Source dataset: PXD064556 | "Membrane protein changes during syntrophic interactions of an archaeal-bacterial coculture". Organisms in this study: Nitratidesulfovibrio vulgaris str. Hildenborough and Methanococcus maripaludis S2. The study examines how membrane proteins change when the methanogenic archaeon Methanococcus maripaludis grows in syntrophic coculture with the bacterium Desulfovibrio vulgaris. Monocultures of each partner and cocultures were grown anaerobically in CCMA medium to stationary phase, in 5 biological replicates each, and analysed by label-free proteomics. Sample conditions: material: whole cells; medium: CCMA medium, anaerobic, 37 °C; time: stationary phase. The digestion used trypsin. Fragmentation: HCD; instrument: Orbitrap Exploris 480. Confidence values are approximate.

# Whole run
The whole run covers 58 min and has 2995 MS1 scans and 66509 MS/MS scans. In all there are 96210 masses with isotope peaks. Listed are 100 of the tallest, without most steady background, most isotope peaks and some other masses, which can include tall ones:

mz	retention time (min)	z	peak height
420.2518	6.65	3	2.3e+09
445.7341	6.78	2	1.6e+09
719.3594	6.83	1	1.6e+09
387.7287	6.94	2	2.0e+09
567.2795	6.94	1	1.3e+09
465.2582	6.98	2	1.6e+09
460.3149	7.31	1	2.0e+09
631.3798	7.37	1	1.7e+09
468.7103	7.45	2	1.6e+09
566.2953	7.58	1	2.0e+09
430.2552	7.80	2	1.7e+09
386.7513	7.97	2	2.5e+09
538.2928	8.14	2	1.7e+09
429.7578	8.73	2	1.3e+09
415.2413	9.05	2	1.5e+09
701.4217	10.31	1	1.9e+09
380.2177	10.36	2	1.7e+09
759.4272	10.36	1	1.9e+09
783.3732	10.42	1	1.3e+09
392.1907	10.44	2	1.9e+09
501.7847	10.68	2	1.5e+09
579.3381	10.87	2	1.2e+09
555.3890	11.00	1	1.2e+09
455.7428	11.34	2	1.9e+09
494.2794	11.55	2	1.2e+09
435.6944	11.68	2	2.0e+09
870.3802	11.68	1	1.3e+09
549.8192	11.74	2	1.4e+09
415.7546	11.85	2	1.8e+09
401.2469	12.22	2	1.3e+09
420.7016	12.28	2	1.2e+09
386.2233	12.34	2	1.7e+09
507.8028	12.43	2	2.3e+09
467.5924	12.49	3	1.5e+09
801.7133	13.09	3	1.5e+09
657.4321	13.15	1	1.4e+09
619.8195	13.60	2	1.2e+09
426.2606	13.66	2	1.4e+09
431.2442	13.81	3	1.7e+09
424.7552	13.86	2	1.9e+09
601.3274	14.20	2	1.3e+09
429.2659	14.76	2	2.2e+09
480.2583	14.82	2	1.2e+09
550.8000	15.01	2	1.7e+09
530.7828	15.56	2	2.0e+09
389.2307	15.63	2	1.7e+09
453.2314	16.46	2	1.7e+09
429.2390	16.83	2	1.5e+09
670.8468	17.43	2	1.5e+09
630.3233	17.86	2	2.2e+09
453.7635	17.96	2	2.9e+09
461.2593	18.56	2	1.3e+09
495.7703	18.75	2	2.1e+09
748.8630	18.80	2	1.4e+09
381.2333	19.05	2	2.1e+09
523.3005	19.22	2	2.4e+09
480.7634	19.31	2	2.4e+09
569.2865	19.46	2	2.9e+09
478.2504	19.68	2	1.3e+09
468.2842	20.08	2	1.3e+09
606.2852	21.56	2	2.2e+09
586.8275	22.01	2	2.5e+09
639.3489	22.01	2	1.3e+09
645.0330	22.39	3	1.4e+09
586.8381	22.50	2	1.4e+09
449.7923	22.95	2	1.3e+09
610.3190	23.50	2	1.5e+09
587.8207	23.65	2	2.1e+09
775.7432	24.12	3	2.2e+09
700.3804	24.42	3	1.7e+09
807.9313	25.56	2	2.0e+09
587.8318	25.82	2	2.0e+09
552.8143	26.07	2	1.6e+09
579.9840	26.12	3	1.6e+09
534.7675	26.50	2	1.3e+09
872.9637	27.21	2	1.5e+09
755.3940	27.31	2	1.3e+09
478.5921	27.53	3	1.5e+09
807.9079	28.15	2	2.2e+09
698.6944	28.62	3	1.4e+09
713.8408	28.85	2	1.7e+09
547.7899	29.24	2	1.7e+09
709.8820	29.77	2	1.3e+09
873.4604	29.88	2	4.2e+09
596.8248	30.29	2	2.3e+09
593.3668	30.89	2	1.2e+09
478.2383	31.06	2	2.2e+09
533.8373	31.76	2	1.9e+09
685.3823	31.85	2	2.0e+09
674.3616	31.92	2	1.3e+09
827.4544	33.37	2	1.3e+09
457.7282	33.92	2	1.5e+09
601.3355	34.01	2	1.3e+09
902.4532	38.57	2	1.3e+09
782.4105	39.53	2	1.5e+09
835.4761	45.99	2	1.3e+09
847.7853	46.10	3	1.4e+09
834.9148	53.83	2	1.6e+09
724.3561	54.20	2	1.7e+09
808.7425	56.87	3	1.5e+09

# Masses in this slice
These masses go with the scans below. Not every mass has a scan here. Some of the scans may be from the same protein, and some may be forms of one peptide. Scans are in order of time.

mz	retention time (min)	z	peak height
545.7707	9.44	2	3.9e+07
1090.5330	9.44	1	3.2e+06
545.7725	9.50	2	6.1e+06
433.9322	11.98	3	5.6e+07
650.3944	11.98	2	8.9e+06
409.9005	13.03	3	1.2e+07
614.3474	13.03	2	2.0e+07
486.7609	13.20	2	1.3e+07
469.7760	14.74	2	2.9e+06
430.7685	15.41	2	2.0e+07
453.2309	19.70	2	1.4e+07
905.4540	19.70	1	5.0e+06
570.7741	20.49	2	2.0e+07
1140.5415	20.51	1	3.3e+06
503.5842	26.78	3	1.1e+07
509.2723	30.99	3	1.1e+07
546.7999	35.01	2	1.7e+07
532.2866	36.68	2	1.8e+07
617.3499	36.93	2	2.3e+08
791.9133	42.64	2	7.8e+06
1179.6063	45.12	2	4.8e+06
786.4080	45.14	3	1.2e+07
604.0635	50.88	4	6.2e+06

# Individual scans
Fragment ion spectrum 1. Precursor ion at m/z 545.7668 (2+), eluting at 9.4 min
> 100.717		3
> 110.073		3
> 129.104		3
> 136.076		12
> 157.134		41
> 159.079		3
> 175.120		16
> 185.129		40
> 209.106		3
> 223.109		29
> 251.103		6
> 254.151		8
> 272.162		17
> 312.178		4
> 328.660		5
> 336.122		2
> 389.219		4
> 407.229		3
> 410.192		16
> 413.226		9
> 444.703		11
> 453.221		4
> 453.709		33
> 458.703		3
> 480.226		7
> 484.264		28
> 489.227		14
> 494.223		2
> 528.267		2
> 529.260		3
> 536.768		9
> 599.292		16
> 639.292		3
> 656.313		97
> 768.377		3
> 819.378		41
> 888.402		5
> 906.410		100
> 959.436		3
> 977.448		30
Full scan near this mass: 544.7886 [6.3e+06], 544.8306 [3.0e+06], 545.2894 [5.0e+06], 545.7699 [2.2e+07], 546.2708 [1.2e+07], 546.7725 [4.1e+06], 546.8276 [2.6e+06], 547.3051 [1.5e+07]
Explained peaks: Imm-H = 110.073, Imm-Y = 136.076, a2 = 157.134, int. AS = 159.079, y1 = 175.120, b2 = 185.129, int. SY-CO = 223.109, int. SY = 251.103, b3-H2O = 254.151, b3 = 272.162, y2 = 312.178, y6 2+ = 328.660, int. YGD = 336.122, y7 2+ = 410.192, y3 = 413.226, y8-H2O 2+ = 444.703, y8 2+ = 453.709, y9-H2O 2+ = 480.226, y4 = 484.264, y9 2+ = 489.227, prec-H2O 2+ = 536.768, y5 = 599.292, y6-NH3 = 639.292, y6 = 656.313, y7 = 819.378, y8-H2O = 888.402, y8 = 906.410, y9-H2O = 959.436, y9 = 977.448
Proposed sequence: LASYGDATHR
Assignment confidence: very likely
Source protein: Hypoxanthine phosphoribosyltransferase (hpt, Q72BP6, Nitratidesulfovibrio vulgaris)

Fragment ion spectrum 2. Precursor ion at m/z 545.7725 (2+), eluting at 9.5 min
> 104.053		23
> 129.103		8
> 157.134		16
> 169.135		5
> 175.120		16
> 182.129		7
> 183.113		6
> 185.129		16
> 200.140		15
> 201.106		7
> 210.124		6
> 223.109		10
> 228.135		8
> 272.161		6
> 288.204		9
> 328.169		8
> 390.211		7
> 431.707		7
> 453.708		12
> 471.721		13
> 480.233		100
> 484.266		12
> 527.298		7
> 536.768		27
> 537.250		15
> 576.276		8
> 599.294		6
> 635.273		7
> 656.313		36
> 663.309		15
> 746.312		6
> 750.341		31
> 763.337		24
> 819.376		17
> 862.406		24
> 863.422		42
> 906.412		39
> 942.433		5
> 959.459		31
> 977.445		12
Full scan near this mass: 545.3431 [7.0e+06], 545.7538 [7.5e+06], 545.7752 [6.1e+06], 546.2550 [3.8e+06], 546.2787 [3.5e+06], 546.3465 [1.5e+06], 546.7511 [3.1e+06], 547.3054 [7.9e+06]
Same precursor as scan 1 and at about the same time. Shared peaks include scan 1's y1, y4, y5, y6, y7, y8, y8 2+ and y9.
Explained peaks: a2 = 157.134, y1 = 175.120, b2 = 185.129, b3 = 272.161, y8 2+ = 453.708, y4 = 484.266, prec-H2O 2+ = 536.768, prec-NH3 2+ = 537.250, y5 = 599.294, y6 = 656.313, y7 = 819.376, y8 = 906.412, y9 = 977.445
Proposed sequence: LASYGDATHR
Assignment confidence: near certain
Source protein: Hypoxanthine phosphoribosyltransferase (hpt, Q72BP6, Nitratidesulfovibrio vulgaris)
Probable second peptide in the scan: QVLSSADSQR, 2+, precursor 545.78. Ions: b2 = 228.135, y3 = 390.211, y5 = 576.276, y6 = 663.309, y7 = 750.341, y8 = 863.422

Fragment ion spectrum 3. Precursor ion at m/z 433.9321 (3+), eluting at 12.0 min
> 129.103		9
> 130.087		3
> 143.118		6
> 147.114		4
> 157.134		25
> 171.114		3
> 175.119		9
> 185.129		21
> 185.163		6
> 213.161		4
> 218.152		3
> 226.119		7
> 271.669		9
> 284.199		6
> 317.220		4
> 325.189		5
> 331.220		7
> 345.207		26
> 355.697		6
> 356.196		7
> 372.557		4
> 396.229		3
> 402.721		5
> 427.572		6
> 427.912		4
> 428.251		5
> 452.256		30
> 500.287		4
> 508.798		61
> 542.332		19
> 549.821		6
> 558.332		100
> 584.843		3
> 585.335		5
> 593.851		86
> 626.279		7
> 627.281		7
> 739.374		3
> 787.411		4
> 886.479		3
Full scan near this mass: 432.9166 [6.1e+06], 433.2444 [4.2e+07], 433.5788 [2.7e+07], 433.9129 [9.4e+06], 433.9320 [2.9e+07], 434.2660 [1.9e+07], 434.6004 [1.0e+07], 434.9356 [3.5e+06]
Explained peaks: int. AV-CO = 143.118, a2 = 157.134, int. AV = 171.114, y1 = 175.119, b2 = 185.129, int. VL-CO = 185.163, int. VL = 213.161, b3 = 284.199, y2 = 331.220, y5 2+ = 345.207, y9 3+ = 372.557, y6 2+ = 402.721, y7 2+ = 452.256, y8-NH3 2+ = 500.287, y8 2+ = 508.798, y9-NH3 2+ = 549.821, y9 2+ = 558.332, y10-H2O 2+ = 584.843, y10-NH3 2+ = 585.335, y10 2+ = 593.851, y6-NH3 = 787.411, y7-NH3 = 886.479
Proposed sequence: LAVLVDKTERR
Assignment confidence: near certain
Source protein: Hypoxanthine phosphoribosyltransferase (hpt, Q72BP6, Nitratidesulfovibrio vulgaris)

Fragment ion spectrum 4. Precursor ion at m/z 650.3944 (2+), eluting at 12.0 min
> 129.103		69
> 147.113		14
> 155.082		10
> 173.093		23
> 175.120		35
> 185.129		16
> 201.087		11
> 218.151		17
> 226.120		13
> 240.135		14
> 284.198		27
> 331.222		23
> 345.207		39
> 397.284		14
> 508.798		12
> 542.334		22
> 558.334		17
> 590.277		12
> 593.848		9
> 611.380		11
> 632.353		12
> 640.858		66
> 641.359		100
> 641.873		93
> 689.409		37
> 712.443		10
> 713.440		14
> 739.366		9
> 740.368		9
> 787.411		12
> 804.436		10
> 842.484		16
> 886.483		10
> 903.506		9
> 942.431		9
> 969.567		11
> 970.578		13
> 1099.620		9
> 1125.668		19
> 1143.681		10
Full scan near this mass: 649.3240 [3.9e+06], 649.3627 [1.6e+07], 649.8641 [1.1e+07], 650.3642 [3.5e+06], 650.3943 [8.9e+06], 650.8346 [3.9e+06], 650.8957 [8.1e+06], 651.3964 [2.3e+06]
Same neutral mass as scan 3, at another charge and at about the same time. Recurring here: scan 3's b2, b3, y1, y2, y5 2+, y8 2+, y9 2+ and y10 2+.
Explained peaks: y1 = 175.120, b2 = 185.129, b3 = 284.198, y2 = 331.222, y5 2+ = 345.207, b4 = 397.284, y8 2+ = 508.798, y9 2+ = 558.334, y10 2+ = 593.848, b6 = 611.380, y5 = 689.409, y6-NH3 = 787.411, y6 = 804.436, y7-NH3 = 886.483, y7 = 903.506, b9 = 969.567, b9 13C = 970.578, b10 = 1125.668
Proposed sequence: LAVLVDKTERR
Assignment confidence: near certain
Source protein: Hypoxanthine phosphoribosyltransferase (hpt, Q72BP6, Nitratidesulfovibrio vulgaris)

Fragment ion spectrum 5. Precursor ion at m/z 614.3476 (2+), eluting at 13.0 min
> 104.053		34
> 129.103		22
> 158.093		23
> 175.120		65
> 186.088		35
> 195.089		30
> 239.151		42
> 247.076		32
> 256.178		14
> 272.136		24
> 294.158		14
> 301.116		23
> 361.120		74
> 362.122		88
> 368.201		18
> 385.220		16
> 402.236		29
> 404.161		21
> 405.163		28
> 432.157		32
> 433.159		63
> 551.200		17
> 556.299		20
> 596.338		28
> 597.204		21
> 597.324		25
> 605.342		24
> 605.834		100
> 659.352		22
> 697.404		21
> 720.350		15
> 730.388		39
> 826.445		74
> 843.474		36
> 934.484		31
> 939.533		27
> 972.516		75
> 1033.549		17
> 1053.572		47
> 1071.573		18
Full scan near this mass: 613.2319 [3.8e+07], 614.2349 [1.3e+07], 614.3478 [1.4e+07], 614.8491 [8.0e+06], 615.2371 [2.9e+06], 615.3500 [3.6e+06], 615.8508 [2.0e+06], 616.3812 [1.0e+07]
Explained peaks: y1-NH3 = 158.093, y1 = 175.120, b2-NH3 = 239.151, b2 = 256.178, y2-NH3 = 272.136, b3 = 385.220, y9-NH3 2+ = 556.299, prec-H2O 2+ = 605.342, prec-NH3 2+ = 605.834, y5 = 659.352, b6 = 697.404, y6 = 730.388, b7 = 826.445, y7 = 843.474, b8 = 939.533, y8 = 972.516, b9 = 1053.572
Proposed sequence: VRELAQEINR
Assignment confidence: near certain
Source protein: Hypoxanthine phosphoribosyltransferase (hpt, Q72BP6, Nitratidesulfovibrio vulgaris)

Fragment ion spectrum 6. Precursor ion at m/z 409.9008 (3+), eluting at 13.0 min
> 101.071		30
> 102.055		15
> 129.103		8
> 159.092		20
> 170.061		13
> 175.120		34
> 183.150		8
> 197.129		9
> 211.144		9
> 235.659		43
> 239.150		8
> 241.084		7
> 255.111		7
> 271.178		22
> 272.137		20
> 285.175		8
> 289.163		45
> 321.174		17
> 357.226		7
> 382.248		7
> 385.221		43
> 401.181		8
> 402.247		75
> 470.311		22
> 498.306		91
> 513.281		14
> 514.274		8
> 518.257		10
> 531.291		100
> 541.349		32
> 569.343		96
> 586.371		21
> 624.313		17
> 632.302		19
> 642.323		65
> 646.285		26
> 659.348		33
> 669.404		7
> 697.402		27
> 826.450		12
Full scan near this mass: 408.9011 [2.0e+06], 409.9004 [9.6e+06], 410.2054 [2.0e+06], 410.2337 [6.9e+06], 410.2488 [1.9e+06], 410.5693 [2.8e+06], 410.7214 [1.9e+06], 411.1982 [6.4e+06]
The same neutral mass as scan 5, at another charge and at about the same time. Recurring here: scan 5's b3, b6, b7, y1 and y5.
Explained peaks: Imm-Q = 101.071, Imm-E = 102.055, y1 = 175.120, b2-NH3 = 239.150, y2-NH3 = 272.137, b5 2+ = 285.175, y2 = 289.163, y5-H2O 2+ = 321.174, a3 = 357.226, b3 = 385.221, y3 = 402.247, a4 = 470.311, b4 = 498.306, y4-H2O = 513.281, y4 = 531.291, a5 = 541.349, b5 = 569.343, y5-NH3 = 642.323, y5 = 659.348, a6 = 669.404, b6 = 697.402, b7 = 826.450
Proposed sequence: VRELAQEINR
Assignment confidence: near certain
Source protein: Hypoxanthine phosphoribosyltransferase (hpt, Q72BP6, Nitratidesulfovibrio vulgaris)

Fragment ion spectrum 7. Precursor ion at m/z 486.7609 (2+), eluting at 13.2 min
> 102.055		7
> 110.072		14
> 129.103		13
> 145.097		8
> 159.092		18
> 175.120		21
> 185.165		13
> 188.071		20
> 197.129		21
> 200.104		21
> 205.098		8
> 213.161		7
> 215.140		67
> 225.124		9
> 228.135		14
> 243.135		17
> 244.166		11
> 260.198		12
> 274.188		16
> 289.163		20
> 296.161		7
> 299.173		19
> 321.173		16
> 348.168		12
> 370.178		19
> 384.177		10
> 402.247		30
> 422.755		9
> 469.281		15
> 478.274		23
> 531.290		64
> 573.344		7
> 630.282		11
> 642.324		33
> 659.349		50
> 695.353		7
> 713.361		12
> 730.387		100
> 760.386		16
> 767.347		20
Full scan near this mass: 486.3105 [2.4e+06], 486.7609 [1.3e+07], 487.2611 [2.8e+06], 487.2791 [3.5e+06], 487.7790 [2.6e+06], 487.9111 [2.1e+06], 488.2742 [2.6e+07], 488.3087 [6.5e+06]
Against scan 6, the neutral mass is about 255.17 Da lighter. The peaks in common include scan 6's y1, y2, y3, y4 and y5. Shifted by that mass: that scan's b4 to 243.135 (b2 here).
Explained peaks: a1 = 102.055, y1 = 175.120, int. AQ = 200.104, a2 = 215.140, b2-H2O = 225.124, int. IN = 228.135, b2 = 243.135, y2 = 289.163, b3-H2O = 296.161, y5-H2O 2+ = 321.173, y3 = 402.247, y4 = 531.290, y5-NH3 = 642.324, y5 = 659.349, y6-NH3 = 713.361, y6 = 730.387
Proposed sequence: ELAQEINR
Assignment confidence: near certain
Source protein: Hypoxanthine phosphoribosyltransferase (hpt, Q72BP6, Nitratidesulfovibrio vulgaris)

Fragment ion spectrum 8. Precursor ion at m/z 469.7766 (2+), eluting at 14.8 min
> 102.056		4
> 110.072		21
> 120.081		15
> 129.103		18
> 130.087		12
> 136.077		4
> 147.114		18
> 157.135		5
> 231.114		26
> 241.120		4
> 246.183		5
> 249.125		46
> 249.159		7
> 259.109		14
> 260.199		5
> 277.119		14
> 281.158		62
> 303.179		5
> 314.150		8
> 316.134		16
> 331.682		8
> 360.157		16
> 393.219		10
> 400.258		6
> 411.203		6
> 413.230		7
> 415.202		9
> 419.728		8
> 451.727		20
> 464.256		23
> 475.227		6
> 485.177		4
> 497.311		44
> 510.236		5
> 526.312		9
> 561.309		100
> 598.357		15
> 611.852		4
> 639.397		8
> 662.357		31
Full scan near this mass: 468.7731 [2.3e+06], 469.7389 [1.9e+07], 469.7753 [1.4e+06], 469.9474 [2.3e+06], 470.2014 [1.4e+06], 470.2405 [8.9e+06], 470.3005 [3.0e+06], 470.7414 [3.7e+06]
Explained peaks: a1 = 102.056, Imm-H = 110.072, y3 = 413.230, y4 = 526.312, y5 = 639.397
Proposed sequence: EGILLHTR
Assignment confidence: likely
Source protein: Uncharacterized protein (DVU_0760, Q72E19, Nitratidesulfovibrio vulgaris), if the peptide is right
Probable second peptide in the scan: EFTPAM[Oxidation]VK, 2+, precursor 469.74. Ions: y1 = 147.114, y2 = 246.183, b2 = 277.119, y3 = 393.219, y4 = 464.256, y5 = 561.309, y6 = 662.357

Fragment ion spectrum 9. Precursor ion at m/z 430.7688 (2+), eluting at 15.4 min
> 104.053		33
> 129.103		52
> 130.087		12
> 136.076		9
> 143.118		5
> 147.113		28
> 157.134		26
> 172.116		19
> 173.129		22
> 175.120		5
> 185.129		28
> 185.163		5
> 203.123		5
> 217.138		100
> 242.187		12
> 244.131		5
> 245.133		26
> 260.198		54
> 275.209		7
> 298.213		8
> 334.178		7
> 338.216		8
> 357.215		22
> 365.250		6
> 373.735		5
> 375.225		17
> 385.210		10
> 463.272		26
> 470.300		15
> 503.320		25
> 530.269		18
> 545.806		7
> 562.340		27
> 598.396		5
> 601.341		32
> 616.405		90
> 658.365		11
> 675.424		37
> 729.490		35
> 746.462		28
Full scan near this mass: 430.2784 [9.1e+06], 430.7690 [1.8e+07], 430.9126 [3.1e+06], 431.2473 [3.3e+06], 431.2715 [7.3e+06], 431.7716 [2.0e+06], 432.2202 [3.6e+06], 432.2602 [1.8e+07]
Explained peaks: Imm-M = 104.053, y1-H2O = 129.103, y1-NH3 = 130.087, y1 = 147.113, a2 = 217.138, y2-H2O = 242.187, int. KD = 244.131, b2 = 245.133, y2 = 260.198, y3-H2O = 357.215, y6 2+ = 365.250, y3 = 375.225, int. IIKD = 470.300, y4 = 503.320, y5-H2O = 598.396, b5 = 601.341, y5 = 616.405, y6 = 729.490
Proposed sequence: MIIKDLK
Assignment confidence: near certain
Source protein: Hypoxanthine phosphoribosyltransferase (hpt, Q72BP6, Nitratidesulfovibrio vulgaris)
Probable second peptide in the scan: LALVGMKK, 2+, precursor 430.28. Ions: b2 = 185.129, y2 = 275.209, b3 = 298.213, y4 = 463.272, y5 = 562.340, y6 = 675.424, y7 = 746.462

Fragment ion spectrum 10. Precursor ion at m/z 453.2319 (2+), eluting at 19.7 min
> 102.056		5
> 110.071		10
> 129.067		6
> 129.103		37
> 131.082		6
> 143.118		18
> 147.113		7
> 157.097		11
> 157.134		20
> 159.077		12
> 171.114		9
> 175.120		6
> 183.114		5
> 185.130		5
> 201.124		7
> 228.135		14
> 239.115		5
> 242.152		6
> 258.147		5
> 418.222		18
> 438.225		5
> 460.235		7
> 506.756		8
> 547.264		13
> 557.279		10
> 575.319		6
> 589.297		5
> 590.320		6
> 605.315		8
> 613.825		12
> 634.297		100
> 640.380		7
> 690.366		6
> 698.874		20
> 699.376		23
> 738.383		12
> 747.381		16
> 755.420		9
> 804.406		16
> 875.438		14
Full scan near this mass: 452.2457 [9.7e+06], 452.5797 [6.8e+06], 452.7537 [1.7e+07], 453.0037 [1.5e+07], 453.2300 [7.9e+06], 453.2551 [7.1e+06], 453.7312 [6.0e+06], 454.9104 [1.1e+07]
Explained peaks: Imm-E = 102.056, a2 = 131.082, b2 = 159.077, y1 = 175.120, int. GIS = 258.147, y3 = 418.222, y4 = 547.264, y5 = 634.297, y6 = 747.381, y7 = 804.406
Proposed sequence: TGISEWGR
Assignment confidence: near certain
Source protein: Thioesterase family protein (DVU_0886, Q72DP3, Nitratidesulfovibrio vulgaris)
Probable second peptide in the scan: AGVALGLLTHHYGNKEK, 4+, precursor 452.75. Ions: b2 = 129.067, y1 = 147.113, b3 = 228.135, y5 = 575.319, y6 = 738.383, y7 = 875.438

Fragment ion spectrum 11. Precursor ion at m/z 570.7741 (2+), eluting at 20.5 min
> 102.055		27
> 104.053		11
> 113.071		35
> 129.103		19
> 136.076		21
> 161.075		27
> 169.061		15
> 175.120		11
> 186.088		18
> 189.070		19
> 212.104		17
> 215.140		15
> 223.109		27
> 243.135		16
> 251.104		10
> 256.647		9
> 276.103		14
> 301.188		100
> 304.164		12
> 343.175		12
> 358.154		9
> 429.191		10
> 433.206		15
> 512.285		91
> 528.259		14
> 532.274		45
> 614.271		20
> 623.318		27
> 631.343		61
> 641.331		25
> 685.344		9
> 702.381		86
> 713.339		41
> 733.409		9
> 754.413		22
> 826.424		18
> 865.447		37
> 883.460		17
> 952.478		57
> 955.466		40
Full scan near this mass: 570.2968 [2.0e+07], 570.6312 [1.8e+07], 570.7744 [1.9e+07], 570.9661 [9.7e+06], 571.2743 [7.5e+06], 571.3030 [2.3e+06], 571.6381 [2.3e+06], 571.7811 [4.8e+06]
Explained peaks: Imm-E = 102.055, Imm-M = 104.053, Imm-Y = 136.076, a2 = 161.075, y1 = 175.120, b2 = 189.070, int. SY-CO = 223.109, int. SY = 251.104, b3 = 276.103, y2 = 304.164, y3 = 433.206, y4 = 532.274, y5 = 631.343, y6 = 702.381, y7 = 865.447, y8 = 952.478
Proposed sequence: GMSYAVVEER
Assignment confidence: near certain
Source protein: Thioesterase family protein (DVU_0886, Q72DP3, Nitratidesulfovibrio vulgaris)
Probable second peptide in the scan: GQYGHAVIEIEPNPGK, 3+, precursor 570.30. Ions: b2 = 186.088, y3 = 301.188, y5 = 512.285, b6 = 614.271, y6 = 641.331, b7 = 713.339, y7 = 754.413, b8 = 826.424, y8 = 883.460, b9 = 955.466

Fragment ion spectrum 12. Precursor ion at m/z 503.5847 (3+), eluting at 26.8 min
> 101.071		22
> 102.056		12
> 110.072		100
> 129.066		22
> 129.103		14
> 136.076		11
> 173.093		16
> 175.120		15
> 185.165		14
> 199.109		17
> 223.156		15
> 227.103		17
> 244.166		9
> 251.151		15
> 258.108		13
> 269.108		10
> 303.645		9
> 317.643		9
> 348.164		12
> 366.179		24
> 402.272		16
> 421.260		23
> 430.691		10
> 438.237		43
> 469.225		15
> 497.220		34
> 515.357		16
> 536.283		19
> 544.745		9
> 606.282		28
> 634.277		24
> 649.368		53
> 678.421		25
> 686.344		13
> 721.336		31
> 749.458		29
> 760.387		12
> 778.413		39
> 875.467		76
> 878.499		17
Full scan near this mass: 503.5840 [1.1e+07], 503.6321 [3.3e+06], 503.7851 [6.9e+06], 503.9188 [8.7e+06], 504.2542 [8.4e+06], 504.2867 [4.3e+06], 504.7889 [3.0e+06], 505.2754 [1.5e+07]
Explained peaks: Imm-E = 102.056, Imm-H = 110.072, y1 = 175.120, int. PE-CO = 199.109, a2 = 223.156, int. PE = 227.103, b2 = 251.151, int. MH = 269.108, b5 2+ = 317.643, b3 = 366.179, y3 = 421.260, b7 2+ = 430.691, y7 2+ = 438.237, a4 = 469.225, b4 = 497.220, y4 = 536.283, b9 2+ = 544.745, a5 = 606.282, b5 = 634.277, y5 = 649.368, y11 2+ = 686.344, y6 = 778.413, y7 = 875.467
Proposed sequence: HLDMHPELDFVR
Assignment confidence: near certain
Source protein: Hypoxanthine phosphoribosyltransferase (hpt, Q72BP6, Nitratidesulfovibrio vulgaris)
Probable second peptide in the scan: GAEAYLALAK, 2+, precursor 503.78. Ions: b2 = 129.066, b3 = 258.108, y4 = 402.272, y5 = 515.357, y6 = 678.421, y7 = 749.458, y8 = 878.499

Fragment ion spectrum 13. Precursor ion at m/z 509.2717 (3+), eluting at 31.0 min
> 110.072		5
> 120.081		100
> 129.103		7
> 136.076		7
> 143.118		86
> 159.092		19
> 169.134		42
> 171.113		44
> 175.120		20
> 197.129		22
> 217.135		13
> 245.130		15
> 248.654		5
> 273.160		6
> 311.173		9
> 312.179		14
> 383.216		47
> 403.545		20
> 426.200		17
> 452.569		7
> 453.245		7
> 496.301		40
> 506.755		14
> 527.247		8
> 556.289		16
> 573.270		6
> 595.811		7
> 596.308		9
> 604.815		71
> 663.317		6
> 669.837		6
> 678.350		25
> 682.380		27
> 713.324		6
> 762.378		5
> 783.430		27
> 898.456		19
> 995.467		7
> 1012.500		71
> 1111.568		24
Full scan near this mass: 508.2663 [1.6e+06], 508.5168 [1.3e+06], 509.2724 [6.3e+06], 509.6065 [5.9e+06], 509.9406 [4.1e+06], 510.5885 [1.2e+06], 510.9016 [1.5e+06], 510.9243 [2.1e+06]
Explained peaks: Imm-H = 110.072, Imm-F = 120.081, a2 = 143.118, Imm-W = 159.092, int. PV-CO = 169.134, b2 = 171.113, y1 = 175.120, int. PV = 197.129, int. FP-CO = 217.135, int. FP = 245.130, y4 2+ = 248.654, int. PVN = 311.173, y2 = 312.179, y3 = 383.216, y10 3+ = 403.545, int. PVND = 426.200, y11 3+ = 452.569, y4 = 496.301, y8 2+ = 506.755, int. PVNDT = 527.247, y9 2+ = 556.289, y10-H2O 2+ = 595.811, y10-H2O 2+ 13C = 596.308, y10 2+ = 604.815, y11-NH3 2+ = 669.837, y11 2+ = 678.350, y5 = 682.380, int. PVNDTW = 713.324, y6 = 783.430, y7 = 898.456, y8-NH3 = 995.467, y8 = 1012.500, y9 = 1111.568
Proposed sequence: AVFPVNDTWLAHR
Assignment confidence: near certain
Source protein: Thioesterase family protein (DVU_0886, Q72DP3, Nitratidesulfovibrio vulgaris)

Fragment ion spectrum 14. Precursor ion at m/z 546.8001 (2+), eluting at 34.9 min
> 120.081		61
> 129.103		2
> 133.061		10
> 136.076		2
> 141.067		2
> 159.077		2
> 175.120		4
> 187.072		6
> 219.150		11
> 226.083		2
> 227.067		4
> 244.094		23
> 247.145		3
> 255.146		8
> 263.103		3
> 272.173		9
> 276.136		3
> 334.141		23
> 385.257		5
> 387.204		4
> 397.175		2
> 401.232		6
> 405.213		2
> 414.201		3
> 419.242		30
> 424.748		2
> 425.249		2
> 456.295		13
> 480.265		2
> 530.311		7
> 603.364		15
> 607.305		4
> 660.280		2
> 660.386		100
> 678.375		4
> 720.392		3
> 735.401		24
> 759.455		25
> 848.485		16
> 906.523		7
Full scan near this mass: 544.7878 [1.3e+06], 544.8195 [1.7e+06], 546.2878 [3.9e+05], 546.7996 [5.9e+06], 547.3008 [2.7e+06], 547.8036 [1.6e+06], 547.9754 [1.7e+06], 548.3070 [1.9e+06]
Explained peaks: Imm-F = 120.081, a2 = 159.077, y1 = 175.120, b2 = 187.072, int. FV-CO = 219.150, int. FV = 247.145, y2-NH3 = 255.146, int. DF = 263.103, y2 = 272.173, int. GFA = 276.136, b3 = 334.141, y3 = 385.257, y4 = 456.295, y5 = 603.364, y6 = 660.386, y7 = 759.455, y8 = 906.523
Proposed sequence: ADFVGFALPR
Assignment confidence: near certain
Source protein: Hypoxanthine phosphoribosyltransferase (hpt, Q72BP6, Nitratidesulfovibrio vulgaris)

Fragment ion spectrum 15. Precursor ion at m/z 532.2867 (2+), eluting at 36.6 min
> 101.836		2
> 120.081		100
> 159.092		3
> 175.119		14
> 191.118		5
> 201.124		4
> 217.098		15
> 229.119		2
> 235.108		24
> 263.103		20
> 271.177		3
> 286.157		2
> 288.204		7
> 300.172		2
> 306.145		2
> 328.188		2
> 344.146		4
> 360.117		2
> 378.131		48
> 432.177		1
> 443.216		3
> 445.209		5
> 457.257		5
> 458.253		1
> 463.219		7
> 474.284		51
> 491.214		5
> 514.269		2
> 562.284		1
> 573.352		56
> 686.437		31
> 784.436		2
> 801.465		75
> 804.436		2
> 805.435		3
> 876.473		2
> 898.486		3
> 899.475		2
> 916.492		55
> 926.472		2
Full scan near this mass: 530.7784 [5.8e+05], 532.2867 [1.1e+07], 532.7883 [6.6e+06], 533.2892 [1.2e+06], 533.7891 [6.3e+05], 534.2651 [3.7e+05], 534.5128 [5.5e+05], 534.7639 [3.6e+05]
Explained peaks: Imm-F = 120.081, Imm-W = 159.092, y1 = 175.119, int. DL-CO = 201.124, int. DL = 229.119, a2 = 235.108, b2 = 263.103, y2-NH3 = 271.177, int. VW = 286.157, y2 = 288.204, int. WI = 300.172, int. DLV = 328.188, int. DDL = 344.146, b3-H2O = 360.117, b3 = 378.131, int. DDLV = 443.216, y3-NH3 = 457.257, a4 = 463.219, y3 = 474.284, b4 = 491.214, int. DLVW = 514.269, y4 = 573.352, y5 = 686.437, y6-NH3 = 784.436, y6 = 801.465, y7-H2O = 898.486, y7 = 916.492
Proposed sequence: FDDLVWIR
Assignment confidence: near certain
Source protein: Thioesterase family protein (DVU_0886, Q72DP3, Nitratidesulfovibrio vulgaris)

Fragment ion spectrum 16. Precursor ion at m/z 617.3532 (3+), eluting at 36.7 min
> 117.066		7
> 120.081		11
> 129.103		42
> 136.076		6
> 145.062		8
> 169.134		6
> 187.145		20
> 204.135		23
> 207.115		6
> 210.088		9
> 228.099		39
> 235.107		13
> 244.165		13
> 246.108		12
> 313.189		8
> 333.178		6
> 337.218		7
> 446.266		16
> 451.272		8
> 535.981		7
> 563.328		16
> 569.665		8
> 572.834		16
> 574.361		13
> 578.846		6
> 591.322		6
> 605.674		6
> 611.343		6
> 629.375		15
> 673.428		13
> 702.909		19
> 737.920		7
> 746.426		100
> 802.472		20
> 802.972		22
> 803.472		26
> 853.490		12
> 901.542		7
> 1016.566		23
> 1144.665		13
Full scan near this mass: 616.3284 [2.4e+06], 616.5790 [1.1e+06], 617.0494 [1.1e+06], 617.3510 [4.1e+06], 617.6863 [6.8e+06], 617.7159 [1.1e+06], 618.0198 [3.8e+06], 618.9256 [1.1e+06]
Explained peaks: a2 = 117.066, Imm-F = 120.081, y1-H2O = 129.103, b2 = 145.062, y2 = 204.135, int. SF-CO = 207.115, b3-H2O = 228.099, int. SF = 235.107, b3 = 246.108, y3 = 333.178, y6 2+ = 337.218, y4 = 446.266, y8 2+ = 451.272, y10 2+ = 572.834, y5 = 574.361, prec-H2O 3+ = 611.343, y11 2+ = 629.375, y6 = 673.428, y12 2+ = 702.909, y13-NH3 2+ = 737.920, y13 2+ = 746.426, y7 = 802.472, y14 2+ = 802.972, y14 2+ 13C = 803.472, y15 2+ = 853.490, y8 = 901.542, y9 = 1016.566, y10 = 1144.665
Proposed sequence: GSTISFLKDVEVKLEGK
Assignment confidence: near certain
Source protein: Hypoxanthine phosphoribosyltransferase (hpt, Q72BP6, Nitratidesulfovibrio vulgaris)

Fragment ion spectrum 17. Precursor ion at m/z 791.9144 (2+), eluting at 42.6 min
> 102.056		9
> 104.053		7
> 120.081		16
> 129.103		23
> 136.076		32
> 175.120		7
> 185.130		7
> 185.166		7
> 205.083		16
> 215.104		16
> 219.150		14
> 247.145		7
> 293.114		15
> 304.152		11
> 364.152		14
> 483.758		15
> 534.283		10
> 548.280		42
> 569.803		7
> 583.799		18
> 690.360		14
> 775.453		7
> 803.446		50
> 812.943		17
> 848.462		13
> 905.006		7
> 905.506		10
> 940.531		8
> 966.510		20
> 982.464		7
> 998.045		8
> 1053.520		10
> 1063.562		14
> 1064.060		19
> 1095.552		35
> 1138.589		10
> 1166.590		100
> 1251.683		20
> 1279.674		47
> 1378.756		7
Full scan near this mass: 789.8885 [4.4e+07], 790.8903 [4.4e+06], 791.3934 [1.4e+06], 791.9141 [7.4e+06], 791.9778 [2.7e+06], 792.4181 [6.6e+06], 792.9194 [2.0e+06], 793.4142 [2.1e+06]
Explained peaks: Imm-E = 102.056, Imm-Y = 136.076, int. AI = 185.130, y2 = 205.083, int. VD = 215.104, int. YE = 293.114, y3 = 304.152, int. YEA = 364.152, b8 2+ = 483.758, b9 2+ = 548.280, b10 2+ = 583.799, b6 = 690.360, a7 = 775.453, b7 = 803.446, b8 = 966.510, b9 = 1095.552, a10 = 1138.589, b10 = 1166.590, a11 = 1251.683, b11 = 1279.674
Proposed sequence: YRELGAIYEAIVDA
Assignment confidence: near certain
Source protein: Hypoxanthine phosphoribosyltransferase (hpt, Q72BP6, Nitratidesulfovibrio vulgaris)

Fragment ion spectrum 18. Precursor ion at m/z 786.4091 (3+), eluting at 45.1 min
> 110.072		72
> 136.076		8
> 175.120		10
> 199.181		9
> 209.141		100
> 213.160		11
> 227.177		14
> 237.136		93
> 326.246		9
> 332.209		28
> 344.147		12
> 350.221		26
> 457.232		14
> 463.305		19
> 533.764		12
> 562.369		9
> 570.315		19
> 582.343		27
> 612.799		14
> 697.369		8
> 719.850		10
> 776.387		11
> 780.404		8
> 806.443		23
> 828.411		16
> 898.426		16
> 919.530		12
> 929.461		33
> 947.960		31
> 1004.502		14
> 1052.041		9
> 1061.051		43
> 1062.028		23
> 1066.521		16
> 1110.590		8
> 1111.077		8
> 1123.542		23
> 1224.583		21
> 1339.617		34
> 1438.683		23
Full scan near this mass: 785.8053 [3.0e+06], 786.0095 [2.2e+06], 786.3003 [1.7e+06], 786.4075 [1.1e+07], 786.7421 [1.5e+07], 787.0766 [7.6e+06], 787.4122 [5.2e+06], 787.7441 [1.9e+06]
Explained peaks: Imm-H = 110.072, y1 = 175.120, int. LI-CO = 199.181, a2 = 209.141, int. VL = 213.160, int. LI = 227.177, b2 = 237.136, int. VLI = 326.246, b3-H2O = 332.209, int. VED = 344.147, b3 = 350.221, int. IVED = 457.232, b4 = 463.305, y8 2+ = 533.764, b5 = 562.369, y4 = 582.343, y10 2+ = 612.799, y5 = 697.369, y12 2+ = 719.850, y13 2+ = 776.387, prec-H2O 3+ = 780.404, b7 = 806.443, y6 = 828.411, y15 2+ = 898.426, b8 = 919.530, y7 = 929.461, y16 2+ = 947.960, y17 2+ = 1004.502, y18-H2O 2+ = 1052.041, y18 2+ = 1061.051, y8 = 1066.521, y9 = 1123.542, y10 = 1224.583, y11 = 1339.617, y12 = 1438.683
Proposed sequence: HVLIVEDIVDTGHTMDFLFR
Assignment confidence: near certain
Source protein: Hypoxanthine phosphoribosyltransferase (hpt, Q72BP6, Nitratidesulfovibrio vulgaris)

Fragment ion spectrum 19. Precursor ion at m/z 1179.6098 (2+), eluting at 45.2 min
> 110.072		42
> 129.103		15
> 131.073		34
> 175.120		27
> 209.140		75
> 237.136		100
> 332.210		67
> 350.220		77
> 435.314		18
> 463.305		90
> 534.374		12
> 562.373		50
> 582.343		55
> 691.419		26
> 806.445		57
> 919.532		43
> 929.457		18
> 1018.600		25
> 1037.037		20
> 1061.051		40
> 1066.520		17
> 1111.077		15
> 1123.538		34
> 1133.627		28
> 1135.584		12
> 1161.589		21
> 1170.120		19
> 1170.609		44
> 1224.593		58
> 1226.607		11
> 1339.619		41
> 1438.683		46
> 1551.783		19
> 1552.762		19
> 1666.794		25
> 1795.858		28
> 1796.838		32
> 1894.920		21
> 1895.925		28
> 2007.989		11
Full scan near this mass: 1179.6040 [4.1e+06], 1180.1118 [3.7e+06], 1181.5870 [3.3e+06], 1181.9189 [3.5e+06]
Explained peaks: Imm-H = 110.072, y1 = 175.120, a2 = 209.140, b2 = 237.136, b3-H2O = 332.210, b3 = 350.220, a4 = 435.314, b4 = 463.305, b5 = 562.373, y4 = 582.343, b6 = 691.419, b7 = 806.445, b8 = 919.532, y7 = 929.457, b9 = 1018.600, y18 2+ = 1061.051, y8 = 1066.520, y9 = 1123.538, b10 = 1133.627, prec-NH3 2+ = 1170.609, y10 = 1224.593, y11 = 1339.619, y12 = 1438.683, y13 = 1551.783, y14 = 1666.794, y15 = 1795.858, y16 = 1894.920, y16 13C = 1895.925, y17 = 2007.989
Proposed sequence: HVLIVEDIVDTGHTMDFLFR at M+1
Assignment confidence: near certain
Source protein: Hypoxanthine phosphoribosyltransferase (hpt, Q72BP6, Nitratidesulfovibrio vulgaris)

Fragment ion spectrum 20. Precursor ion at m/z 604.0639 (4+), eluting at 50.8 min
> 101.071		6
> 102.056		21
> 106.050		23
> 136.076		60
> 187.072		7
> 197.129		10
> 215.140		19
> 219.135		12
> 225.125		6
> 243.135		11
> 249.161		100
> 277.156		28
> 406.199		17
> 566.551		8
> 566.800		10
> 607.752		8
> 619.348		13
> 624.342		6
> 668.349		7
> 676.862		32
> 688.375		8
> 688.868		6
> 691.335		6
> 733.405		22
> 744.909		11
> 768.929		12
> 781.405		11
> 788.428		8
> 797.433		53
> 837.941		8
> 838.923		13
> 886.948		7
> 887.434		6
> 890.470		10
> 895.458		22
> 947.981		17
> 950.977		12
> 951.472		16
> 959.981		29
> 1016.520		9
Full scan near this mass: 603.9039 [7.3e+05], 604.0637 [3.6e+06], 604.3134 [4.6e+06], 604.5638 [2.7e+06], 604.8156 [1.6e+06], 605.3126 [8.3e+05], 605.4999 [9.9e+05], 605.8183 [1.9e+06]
Explained peaks: none made
Proposed sequence: unassigned

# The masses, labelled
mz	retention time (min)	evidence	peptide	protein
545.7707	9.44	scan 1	LASYGDATHR	hpt
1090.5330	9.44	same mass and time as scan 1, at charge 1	LASYGDATHR	hpt
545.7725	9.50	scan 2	LASYGDATHR	hpt
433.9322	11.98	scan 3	LAVLVDKTERR	hpt
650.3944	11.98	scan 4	LAVLVDKTERR	hpt
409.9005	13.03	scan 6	VRELAQEINR	hpt
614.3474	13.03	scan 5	VRELAQEINR	hpt
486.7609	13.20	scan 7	ELAQEINR	hpt
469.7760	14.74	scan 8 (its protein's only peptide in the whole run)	EGILLHTR (uncertain)	Uncharacterized protein (Q72E19), if the peptide is right (rests on one peptide)
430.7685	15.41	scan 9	MIIKDLK	hpt
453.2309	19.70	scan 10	TGISEWGR	Thioesterase family protein (Q72DP3)
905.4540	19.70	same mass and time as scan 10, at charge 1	TGISEWGR	Thioesterase family protein (Q72DP3)
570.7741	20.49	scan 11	GMSYAVVEER	Thioesterase family protein (Q72DP3)
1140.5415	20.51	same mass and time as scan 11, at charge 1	GMSYAVVEER	Thioesterase family protein (Q72DP3)
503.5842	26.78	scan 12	HLDMHPELDFVR	hpt
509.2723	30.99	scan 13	AVFPVNDTWLAHR	Thioesterase family protein (Q72DP3)
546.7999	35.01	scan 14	ADFVGFALPR	hpt
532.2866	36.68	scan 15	FDDLVWIR	Thioesterase family protein (Q72DP3)
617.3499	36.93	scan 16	GSTISFLKDVEVKLEGK	hpt
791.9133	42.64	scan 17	YRELGAIYEAIVDA	hpt
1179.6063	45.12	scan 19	HVLIVEDIVDTGHTMDFLFR at M+1	hpt
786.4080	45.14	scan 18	HVLIVEDIVDTGHTMDFLFR	hpt
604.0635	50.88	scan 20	not assigned	-

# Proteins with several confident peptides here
- Scans 1, 2, 3, 4, 5, 6, 7, 9, 12, 14, 16, 17, 18 and 19: 10 peptides of Hypoxanthine phosphoribosyltransferase (hpt, Q72BP6, Nitratidesulfovibrio vulgaris). These scans cover residues 1-7, 19-28, 54-112, 124-134, 140-149 and 163-176 of its 176 residues.
- Scans 10, 11, 13 and 15: 4 peptides of Thioesterase family protein (DVU_0886, Q72DP3, Nitratidesulfovibrio vulgaris). These scans cover residues 2-14, 47-56 and 75-90 of its 136 residues.